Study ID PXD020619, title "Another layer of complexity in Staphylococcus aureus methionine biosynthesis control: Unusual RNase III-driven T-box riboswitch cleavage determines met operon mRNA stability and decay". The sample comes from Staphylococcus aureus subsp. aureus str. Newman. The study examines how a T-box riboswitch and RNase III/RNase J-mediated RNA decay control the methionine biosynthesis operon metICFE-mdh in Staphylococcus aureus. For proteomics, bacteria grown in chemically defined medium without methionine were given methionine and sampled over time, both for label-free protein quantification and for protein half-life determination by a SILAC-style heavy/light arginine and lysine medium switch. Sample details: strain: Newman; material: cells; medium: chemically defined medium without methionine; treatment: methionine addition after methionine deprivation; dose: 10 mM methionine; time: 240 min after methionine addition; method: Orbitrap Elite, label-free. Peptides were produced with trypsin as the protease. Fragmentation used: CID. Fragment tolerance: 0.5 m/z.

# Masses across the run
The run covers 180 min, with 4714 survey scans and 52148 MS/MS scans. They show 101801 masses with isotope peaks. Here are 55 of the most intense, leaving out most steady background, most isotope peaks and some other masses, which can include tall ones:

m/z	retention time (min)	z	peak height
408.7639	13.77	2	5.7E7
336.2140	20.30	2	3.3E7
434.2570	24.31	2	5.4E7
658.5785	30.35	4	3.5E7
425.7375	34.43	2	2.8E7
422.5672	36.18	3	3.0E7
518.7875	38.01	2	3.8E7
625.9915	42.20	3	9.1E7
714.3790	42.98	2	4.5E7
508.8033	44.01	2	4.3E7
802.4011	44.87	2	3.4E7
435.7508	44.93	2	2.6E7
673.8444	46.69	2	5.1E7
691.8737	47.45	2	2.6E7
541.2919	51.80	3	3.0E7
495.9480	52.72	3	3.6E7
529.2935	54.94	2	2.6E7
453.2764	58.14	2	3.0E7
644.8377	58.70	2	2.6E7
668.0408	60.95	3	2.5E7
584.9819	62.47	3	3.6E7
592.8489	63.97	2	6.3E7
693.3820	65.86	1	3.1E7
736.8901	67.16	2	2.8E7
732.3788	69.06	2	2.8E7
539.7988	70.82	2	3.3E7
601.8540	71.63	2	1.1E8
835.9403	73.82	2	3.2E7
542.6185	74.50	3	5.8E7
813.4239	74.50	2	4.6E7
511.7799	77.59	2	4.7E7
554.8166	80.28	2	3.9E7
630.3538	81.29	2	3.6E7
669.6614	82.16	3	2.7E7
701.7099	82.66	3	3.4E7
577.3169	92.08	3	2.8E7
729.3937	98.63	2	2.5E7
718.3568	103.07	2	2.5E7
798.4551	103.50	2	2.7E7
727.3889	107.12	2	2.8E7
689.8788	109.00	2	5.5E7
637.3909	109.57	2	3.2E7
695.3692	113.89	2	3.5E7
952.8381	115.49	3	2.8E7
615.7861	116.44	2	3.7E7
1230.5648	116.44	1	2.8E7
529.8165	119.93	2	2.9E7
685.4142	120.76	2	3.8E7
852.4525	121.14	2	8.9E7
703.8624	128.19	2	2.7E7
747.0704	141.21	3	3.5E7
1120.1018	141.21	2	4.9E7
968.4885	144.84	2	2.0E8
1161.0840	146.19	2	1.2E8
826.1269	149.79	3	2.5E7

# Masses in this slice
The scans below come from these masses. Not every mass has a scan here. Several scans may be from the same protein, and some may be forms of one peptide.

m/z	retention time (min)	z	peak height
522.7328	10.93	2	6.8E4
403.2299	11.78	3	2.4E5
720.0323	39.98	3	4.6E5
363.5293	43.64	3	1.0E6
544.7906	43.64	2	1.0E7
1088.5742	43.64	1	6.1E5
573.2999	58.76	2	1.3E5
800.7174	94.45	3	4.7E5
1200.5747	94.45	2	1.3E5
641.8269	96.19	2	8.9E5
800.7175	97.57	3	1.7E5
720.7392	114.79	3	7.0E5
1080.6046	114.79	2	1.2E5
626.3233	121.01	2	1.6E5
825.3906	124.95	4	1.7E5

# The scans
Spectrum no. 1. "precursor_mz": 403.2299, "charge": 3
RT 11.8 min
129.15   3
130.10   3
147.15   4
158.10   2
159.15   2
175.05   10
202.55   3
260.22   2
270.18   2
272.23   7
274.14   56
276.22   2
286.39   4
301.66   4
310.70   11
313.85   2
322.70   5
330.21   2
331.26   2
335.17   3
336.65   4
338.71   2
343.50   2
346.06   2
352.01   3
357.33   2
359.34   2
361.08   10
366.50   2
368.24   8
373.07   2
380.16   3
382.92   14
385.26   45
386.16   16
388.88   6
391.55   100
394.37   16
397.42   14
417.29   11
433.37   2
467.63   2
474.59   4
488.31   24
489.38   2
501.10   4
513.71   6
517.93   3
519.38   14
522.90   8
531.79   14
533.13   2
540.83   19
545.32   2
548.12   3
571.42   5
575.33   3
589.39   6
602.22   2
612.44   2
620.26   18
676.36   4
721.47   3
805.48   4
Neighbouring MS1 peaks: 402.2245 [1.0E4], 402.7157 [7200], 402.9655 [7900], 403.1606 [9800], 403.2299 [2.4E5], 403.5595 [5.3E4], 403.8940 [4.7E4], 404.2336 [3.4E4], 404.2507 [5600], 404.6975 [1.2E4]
What it could be:
* RIFATTDKQK (80%)
From: a variant or close relative of Glucose-6-phosphate isomerase (pgi, A6QFH3), if the peptide is right
What each peak is: 385.26 (y3-H2O), 488.31 (b4), 394.37 (b7-H2O²⁺), 386.16 (y3-H2O+i), 397.42 (p-H2O³⁺), 531.79 (b9²⁺), 417.29 (b3), 361.08 (y6²⁺), 589.39 (b5), 805.48 (b7), 147.15 (y1), 489.38 (b4+i)

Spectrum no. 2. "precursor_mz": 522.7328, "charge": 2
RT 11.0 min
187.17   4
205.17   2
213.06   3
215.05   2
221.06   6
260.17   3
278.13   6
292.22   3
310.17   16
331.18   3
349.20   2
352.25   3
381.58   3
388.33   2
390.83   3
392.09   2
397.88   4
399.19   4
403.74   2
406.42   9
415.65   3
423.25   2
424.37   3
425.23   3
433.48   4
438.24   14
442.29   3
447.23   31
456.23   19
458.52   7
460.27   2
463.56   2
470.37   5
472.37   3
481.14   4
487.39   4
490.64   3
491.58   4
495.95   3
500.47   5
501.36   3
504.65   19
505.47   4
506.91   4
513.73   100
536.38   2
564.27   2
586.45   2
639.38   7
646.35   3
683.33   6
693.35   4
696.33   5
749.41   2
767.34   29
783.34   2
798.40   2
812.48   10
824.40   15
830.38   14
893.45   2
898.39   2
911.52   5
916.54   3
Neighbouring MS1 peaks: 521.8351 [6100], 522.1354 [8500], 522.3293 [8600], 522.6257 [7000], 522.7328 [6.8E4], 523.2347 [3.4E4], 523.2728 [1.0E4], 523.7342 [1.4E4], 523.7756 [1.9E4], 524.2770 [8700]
What it could be:
* TIHEGTGAGSD (99%)
From: Glucose-6-phosphate isomerase (pgi, A6QFH3)
What each peak is: 513.73 (p-H2O²⁺), 447.23 (b10-H2O²⁺), 767.34 (b8), 456.23 (b10²⁺), 824.40 (b9), 830.38 (y9), 639.38 (b6), 221.06 (y2), 278.13 (y3), 696.33 (b7), 911.52 (b10), 693.35 (y8), 187.17 (a2), 331.18 (y4-H2O), 260.17 (y3-H2O), 352.25 (b3), 893.45 (b10-H2O), 749.41 (b8-H2O), 349.20 (y4), 564.27 (y7)

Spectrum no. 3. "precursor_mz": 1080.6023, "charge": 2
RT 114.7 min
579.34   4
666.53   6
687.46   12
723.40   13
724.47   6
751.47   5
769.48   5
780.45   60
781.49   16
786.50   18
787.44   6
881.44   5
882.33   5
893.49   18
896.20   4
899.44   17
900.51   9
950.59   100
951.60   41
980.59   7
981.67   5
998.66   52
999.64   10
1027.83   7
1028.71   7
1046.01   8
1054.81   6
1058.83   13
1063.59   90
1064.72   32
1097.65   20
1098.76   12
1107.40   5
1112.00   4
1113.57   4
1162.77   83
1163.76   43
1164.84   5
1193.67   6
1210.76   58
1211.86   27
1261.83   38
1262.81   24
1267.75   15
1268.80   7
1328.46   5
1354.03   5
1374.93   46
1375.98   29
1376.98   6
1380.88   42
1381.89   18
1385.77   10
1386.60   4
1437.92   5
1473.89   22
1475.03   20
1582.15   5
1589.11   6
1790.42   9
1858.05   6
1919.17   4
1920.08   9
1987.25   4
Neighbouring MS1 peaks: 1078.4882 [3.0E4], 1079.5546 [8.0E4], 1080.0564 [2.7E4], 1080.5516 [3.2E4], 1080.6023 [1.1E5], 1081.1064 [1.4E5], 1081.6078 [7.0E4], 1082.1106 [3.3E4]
What it could be:
* IKENSDVLVVIGIGGSYLGAR (99%)
From: Glucose-6-phosphate isomerase (pgi, A6QFH3)
What each peak is: 950.59 (y10), 1063.59 (y11), 1162.77 (y12), 780.45 (y8), 1210.76 (b11), 998.66 (b9), 1374.93 (y14), 1163.76 (y12+i), 1380.88 (b13), 951.60 (y10+i), 1261.83 (y13), 1064.72 (y11+i), 1375.98 (y14+i), 1211.86 (b11+i), 1262.81 (y13+i), 1473.89 (y15), 1097.65 (b10), 1475.03 (y15+i), 786.50 (b7), 1381.89 (b13+i), 893.49 (y9), 899.44 (b8), 781.49 (y8+i), 1267.75 (b12), 723.40 (y7), 687.46 (b6), 1098.76 (b10+i), 999.64 (b9+i), 900.51 (b8+i), 980.59 (b9-H2O), 1268.80 (b12+i), 787.44 (b7+i), 1858.05 (b18), 666.53 (y6), 724.47 (y7+i), 1193.67 (b11-NH3), 1437.92 (b14), 769.48 (b7-NH3), 881.44 (b8-H2O), 579.34 (y5), 1919.17 (y19)

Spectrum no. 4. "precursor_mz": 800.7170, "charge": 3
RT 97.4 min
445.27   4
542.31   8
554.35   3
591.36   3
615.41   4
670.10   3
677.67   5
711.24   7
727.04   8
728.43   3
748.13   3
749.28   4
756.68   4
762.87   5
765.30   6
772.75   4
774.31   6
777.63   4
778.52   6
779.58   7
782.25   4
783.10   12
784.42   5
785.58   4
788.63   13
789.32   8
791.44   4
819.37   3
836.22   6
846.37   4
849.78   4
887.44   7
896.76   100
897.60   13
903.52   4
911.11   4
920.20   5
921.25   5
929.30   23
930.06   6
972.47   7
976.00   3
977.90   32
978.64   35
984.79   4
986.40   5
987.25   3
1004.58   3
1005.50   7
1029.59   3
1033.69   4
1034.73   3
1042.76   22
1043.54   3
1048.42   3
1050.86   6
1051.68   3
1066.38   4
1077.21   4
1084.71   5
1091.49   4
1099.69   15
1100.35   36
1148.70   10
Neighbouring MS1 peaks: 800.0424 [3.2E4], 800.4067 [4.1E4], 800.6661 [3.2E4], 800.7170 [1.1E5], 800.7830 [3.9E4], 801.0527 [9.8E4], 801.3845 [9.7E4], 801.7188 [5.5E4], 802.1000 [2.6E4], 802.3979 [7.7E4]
What it could be:
* NSNEYPEIVFVGN(+0.98)HLSSTYTK (50%)
* N(+0.98)SNEYPEIVFVGNHLSSTYTK (15%)
* NSN(+0.98)EYPEIVFVGNHLSSTYTK (5%)
Same sequence; the site is what is uncertain.
From: Glucose-6-phosphate isomerase (pgi, A6QFH3), if the peptide is right
What each peak is under the best match: 896.76 (y16²⁺), 1100.35 (y19²⁺), 978.64 (y17²⁺), 929.30 (b8-H2O), 1042.76 (y18²⁺), 445.27 (b4)

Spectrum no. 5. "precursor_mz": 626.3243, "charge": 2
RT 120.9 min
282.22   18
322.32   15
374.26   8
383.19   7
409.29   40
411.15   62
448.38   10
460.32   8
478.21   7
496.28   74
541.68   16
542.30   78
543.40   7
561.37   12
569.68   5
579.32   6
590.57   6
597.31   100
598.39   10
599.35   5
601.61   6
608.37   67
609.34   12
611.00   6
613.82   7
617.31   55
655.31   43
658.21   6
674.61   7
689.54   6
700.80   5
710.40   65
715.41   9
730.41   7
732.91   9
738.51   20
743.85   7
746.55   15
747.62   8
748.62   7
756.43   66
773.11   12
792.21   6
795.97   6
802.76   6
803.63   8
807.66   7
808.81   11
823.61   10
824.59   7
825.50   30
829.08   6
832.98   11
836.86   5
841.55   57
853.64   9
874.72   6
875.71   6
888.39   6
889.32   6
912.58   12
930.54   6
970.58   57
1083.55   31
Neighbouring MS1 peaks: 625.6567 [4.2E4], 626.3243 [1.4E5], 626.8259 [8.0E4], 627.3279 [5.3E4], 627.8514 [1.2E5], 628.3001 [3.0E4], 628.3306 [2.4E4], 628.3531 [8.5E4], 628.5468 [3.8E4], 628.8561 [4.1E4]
What it could be:
* (+26.02)-AAIEMLTSSFR (90%)
From: Glucose-6-phosphate isomerase (pgi, A6QFH3)
What each peak is: 597.31 (y5), 542.30 (b5), 496.28 (y4), 756.43 (b7), 710.40 (y6), 411.15 (b4), 970.58 (y8), 841.55 (y7), 617.31 (p-H2O²⁺), 655.31 (b6), 409.29 (y3), 1083.55 (y9), 825.50 (b8-H2O), 738.51 (b7-H2O), 282.22 (b3), 322.32 (y2), 598.39 (y5+i), 543.40 (b5+i), 383.19 (a4), 478.21 (y4-H2O), 579.32 (y5-H2O), 930.54 (b9)

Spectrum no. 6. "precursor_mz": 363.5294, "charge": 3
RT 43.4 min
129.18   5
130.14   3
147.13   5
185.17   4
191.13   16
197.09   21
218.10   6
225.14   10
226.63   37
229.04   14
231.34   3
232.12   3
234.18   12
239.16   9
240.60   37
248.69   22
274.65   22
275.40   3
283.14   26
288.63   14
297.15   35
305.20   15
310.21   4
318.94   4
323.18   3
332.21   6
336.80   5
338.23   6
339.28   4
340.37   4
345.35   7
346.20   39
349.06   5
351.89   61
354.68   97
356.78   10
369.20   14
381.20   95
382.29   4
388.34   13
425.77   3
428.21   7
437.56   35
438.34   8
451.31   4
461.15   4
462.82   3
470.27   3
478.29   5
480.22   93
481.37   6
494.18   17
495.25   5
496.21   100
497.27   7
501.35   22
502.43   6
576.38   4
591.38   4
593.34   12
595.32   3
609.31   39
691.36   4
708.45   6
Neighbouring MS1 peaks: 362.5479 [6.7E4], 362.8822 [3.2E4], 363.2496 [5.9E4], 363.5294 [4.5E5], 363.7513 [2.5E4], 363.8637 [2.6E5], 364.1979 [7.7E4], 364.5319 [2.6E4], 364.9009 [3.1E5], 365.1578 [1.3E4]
What it could be:
* THIQLDFSK (99%)
From: Glucose-6-phosphate isomerase (pgi, A6QFH3)
What each peak is: 496.21 (y4), 354.68 (b6²⁺), 381.20 (y3), 480.22 (b4), 609.31 (y5), 240.60 (b4²⁺), 297.15 (b5²⁺), 248.69 (y4²⁺), 494.18 (y8²⁺), 191.13 (y3²⁺), 305.20 (y5²⁺), 288.63 (b5-NH3²⁺ or b5-H2O²⁺), 369.20 (y6²⁺), 234.18 (y2), 593.34 (b5), 239.16 (b2), 428.21 (b7²⁺), 497.27 (y4+i), 481.37 (b4+i), 708.45 (b6), 147.13 (y1), 382.29 (y3+i), 425.77 (y7²⁺)

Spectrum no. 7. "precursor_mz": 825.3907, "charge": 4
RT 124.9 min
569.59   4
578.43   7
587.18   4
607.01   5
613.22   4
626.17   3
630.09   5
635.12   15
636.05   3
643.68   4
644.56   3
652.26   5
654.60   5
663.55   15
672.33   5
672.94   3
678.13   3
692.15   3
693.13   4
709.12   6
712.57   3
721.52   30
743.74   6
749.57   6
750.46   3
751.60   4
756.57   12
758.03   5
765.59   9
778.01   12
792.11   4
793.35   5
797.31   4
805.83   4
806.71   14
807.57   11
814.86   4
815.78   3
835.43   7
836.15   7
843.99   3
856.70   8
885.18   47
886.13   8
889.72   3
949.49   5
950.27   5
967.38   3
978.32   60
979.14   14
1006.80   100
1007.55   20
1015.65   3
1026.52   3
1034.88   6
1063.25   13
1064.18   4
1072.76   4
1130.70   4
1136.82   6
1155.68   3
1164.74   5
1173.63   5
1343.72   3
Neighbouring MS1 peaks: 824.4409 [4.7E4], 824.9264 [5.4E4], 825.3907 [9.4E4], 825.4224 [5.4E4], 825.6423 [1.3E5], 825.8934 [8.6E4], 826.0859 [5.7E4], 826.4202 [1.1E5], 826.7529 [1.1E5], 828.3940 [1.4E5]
What it could be:
* TIHEGTGAGSDFLGWVDLPVDYDK(+58.01)EEFSR (35%)
From: Glucose-6-phosphate isomerase (pgi, A6QFH3), if the peptide is right
What each peak is: 1006.80 (y16²⁺), 978.32 (y15²⁺), 885.18 (y14²⁺), 663.55 (b14-H2O²⁺), 1063.25 (y17²⁺), 756.57 (b15-H2O²⁺), 765.59 (b15²⁺), 835.43 (y6-H2O), 1173.63 (b12), 1343.72 (b14), 1026.52 (b11)

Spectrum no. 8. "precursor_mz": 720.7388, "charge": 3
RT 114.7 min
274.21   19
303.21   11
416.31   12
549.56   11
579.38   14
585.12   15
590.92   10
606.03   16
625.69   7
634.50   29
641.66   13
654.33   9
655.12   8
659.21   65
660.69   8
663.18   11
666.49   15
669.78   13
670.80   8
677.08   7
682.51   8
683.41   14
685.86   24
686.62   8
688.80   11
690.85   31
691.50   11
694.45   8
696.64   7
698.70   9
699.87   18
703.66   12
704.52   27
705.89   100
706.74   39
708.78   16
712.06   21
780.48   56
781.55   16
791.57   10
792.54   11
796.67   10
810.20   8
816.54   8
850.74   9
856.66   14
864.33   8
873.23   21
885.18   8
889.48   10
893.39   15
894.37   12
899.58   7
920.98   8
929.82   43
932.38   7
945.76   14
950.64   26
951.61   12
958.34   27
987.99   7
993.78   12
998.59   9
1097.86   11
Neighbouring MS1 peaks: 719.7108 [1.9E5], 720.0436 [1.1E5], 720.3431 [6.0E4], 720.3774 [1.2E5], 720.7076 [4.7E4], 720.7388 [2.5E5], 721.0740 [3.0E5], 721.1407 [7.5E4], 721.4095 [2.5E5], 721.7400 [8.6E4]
The same neutral mass as scan 3, in a different charge state and at about the same time. The peaks in common include scan 3's b8, b9, b10, y5, y6, y8, y9 and y10.
What it could be:
* IKENSDVLVVIGIGGSYLGAR (99%)
From: Glucose-6-phosphate isomerase (pgi, A6QFH3)
What each peak is: 780.48 (y8), 929.82 (b18²⁺), 690.85 (b13²⁺), 634.50 (b12²⁺), 958.34 (b19²⁺), 950.64 (y10), 873.23 (b17²⁺), 781.55 (y8+i), 606.03 (b11²⁺), 893.39 (y9), 666.49 (y6), 683.41 (y20³⁺), 579.38 (y5), 951.61 (y10+i), 416.31 (y4), 993.78 (b20²⁺), 549.56 (b10²⁺), 303.21 (y3), 1097.86 (b10), 791.57 (b16²⁺), 998.59 (b9), 899.58 (b8)

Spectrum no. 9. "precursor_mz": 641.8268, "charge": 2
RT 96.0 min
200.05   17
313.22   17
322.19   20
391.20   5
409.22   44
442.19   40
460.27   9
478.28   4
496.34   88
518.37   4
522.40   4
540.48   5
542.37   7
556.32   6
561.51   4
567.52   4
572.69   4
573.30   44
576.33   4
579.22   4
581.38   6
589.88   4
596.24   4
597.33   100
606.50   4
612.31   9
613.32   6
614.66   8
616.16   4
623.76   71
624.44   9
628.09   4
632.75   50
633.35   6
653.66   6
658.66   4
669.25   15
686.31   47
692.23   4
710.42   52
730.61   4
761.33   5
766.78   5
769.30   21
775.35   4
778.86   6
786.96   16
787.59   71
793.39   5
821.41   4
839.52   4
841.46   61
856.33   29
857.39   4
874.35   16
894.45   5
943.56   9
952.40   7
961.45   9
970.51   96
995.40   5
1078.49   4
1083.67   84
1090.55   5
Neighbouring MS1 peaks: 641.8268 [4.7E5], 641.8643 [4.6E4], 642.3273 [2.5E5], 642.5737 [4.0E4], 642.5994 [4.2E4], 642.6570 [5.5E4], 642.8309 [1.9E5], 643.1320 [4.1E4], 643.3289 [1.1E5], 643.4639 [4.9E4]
Relative to scan 5, the neutral mass is about 31.01 Da heavier. Recurring here: scan 5's y2, y3, y4, y5, y6, y7, y8 and y9. Shifted by that mass: scan 5's b3 to 313.22, b4 to 442.19, b5 to 573.30, b6 to 686.31, b9 to 961.45.
What it could be:
* (+57.02)-AAIEMLTSSFR (75%)
From: Glucose-6-phosphate isomerase (pgi, A6QFH3), if the peptide is right
What each peak is: 597.33 (y5), 970.51 (y8), 496.34 (y4), 1083.67 (y9), 841.46 (y7), 710.42 (y6), 632.75 (p-H2O²⁺), 686.31 (b6), 409.22 (y3), 573.30 (b5), 442.19 (b4), 856.33 (b8-H2O), 769.30 (b7-H2O), 322.19 (y2), 313.22 (b3), 200.05 (b2), 874.35 (b8), 961.45 (b9), 943.56 (b9-H2O), 952.40 (y8-H2O), 542.37 (y9²⁺), 1090.55 (b10-H2O), 391.20 (y3-H2O), 579.22 (y5-H2O), 478.28 (y4-H2O), 857.39 (b8-H2O+i)

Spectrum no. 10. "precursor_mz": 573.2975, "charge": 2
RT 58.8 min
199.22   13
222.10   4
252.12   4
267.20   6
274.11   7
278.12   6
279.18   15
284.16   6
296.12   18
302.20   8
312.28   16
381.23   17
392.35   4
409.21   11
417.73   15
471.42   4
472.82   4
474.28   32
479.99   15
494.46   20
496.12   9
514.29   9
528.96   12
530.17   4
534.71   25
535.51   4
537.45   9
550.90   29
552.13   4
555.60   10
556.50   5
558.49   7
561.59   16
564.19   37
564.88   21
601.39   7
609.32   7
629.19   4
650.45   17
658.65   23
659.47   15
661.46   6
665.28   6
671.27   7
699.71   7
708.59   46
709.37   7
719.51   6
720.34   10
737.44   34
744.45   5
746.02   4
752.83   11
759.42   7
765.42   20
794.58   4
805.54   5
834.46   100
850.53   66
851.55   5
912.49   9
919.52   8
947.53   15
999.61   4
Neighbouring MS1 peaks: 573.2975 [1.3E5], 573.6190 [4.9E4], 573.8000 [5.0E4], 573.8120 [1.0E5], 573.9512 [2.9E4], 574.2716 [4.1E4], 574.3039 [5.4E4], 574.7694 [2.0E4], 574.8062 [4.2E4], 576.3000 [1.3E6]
Relative to scan 6, the neutral mass is about 57.01 Da heavier. The peaks in common include that scan's y5 and y8²⁺. Shifted by that mass: that scan's b2 to 296.12, b4 to 537.45, b5 to 650.45, b6 to 765.42.
What it could be:
* (+57.02)-THIQLDFSK (65%)
* TH(+57.02)IQLDFSK (15%)
Same sequence; the site is what is uncertain.
From: Glucose-6-phosphate isomerase (pgi, A6QFH3)
What each peak is under the best match: 850.53 (y7), 564.19 (p-H2O²⁺), 737.44 (y6), 494.46 (y8²⁺), 765.42 (b6), 296.12 (b2), 650.45 (b5), 381.23 (y3 or a3), 279.18 (b2-NH3), 409.21 (b3), 912.49 (b7), 537.45 (b4), 609.32 (y5), 278.12 (b2-H2O), 719.51 (y6-H2O), 851.55 (y7+i), 999.61 (b8)

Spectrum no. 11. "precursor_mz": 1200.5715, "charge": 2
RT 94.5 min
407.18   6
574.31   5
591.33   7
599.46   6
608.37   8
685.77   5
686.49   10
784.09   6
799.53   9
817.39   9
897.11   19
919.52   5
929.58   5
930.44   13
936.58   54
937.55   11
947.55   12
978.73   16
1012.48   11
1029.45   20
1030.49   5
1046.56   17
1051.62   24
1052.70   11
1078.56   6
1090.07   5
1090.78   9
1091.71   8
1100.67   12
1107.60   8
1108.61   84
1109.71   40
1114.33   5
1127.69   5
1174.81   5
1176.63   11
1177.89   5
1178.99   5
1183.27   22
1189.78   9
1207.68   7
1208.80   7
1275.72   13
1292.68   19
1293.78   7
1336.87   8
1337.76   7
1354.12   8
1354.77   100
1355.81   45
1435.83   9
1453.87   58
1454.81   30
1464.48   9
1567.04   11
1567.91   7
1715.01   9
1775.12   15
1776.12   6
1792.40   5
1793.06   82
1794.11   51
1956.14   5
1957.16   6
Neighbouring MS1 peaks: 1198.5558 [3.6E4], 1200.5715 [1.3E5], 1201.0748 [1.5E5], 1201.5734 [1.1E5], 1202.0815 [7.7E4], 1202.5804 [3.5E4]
What it could be:
* NSNEYPEIVFVGN(+0.98)HLSSTYTK (98%)
From: Glucose-6-phosphate isomerase (pgi, A6QFH3)
What each peak is: 1354.77 (y12), 1108.61 (y10), 1793.06 (y16), 1453.87 (y13), 936.58 (y8), 1794.11 (y16+i), 1355.81 (y12+i), 1109.71 (y10+i), 1454.81 (y13+i), 1051.62 (y9), 1029.45 (b9-NH3), 1292.68 (b11), 897.11 (y16²⁺), 1046.56 (b9), 978.73 (y17²⁺), 1275.72 (b11-NH3), 930.44 (b8-NH3), 947.55 (b8), 1176.63 (b10-NH3), 937.55 (y8+i), 1567.04 (y14), 1052.70 (y9+i), 686.49 (y6), 1189.78 (y11-H2O), 799.53 (y7), 817.39 (b7-NH3), 1715.01 (b15), 1435.83 (y13-H2O), 608.37 (b5), 591.33 (b5-NH3), 1207.68 (y11), 1293.78 (b11+i), 1567.91 (y14+i), 1957.16 (y17+i), 784.09 (y14²⁺), 599.46 (y5), 1030.49 (b9-NH3+i), 1127.69 (b20²⁺), 1956.14 (y17), 929.58 (b8-H2O)

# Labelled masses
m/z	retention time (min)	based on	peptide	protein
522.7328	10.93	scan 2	TIHEGTGAGSD	pgi
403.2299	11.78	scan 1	RIFATTDKQK (uncertain)	a variant or close relative of pgi, if the peptide is right
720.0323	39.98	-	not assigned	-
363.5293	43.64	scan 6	THIQLDFSK	pgi
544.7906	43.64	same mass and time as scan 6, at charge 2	THIQLDFSK	pgi
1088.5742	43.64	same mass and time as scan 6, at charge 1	THIQLDFSK	pgi
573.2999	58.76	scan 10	(+57.02)-THIQLDFSK (site uncertain)	pgi
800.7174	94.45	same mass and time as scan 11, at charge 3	NSNEYPEIVFVGN(+0.98)HLSSTYTK	pgi
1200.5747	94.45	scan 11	NSNEYPEIVFVGN(+0.98)HLSSTYTK	pgi
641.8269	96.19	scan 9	(+57.02)-AAIEMLTSSFR (uncertain)	pgi, if the peptide is right
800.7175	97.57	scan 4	NSNEYPEIVFVGN(+0.98)HLSSTYTK (uncertain)	pgi, if the peptide is right
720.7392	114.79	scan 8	IKENSDVLVVIGIGGSYLGAR	pgi
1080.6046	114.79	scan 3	IKENSDVLVVIGIGGSYLGAR	pgi
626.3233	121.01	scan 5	(+26.02)-AAIEMLTSSFR	pgi
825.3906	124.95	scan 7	TIHEGTGAGSDFLGWVDLPVDYDK(+58.01)EEFSR (only a guess)	pgi, if the peptide is right

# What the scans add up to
- Scans 2, 3, 5, 6, 8, 10 and 11: 5 peptides of Glucose-6-phosphate isomerase (pgi, A6QFH3). These scans cover residues 2-10, 33-43 and 69-121 of its 443 residues. Scans 1, 4, 7 and 9 may belong here too.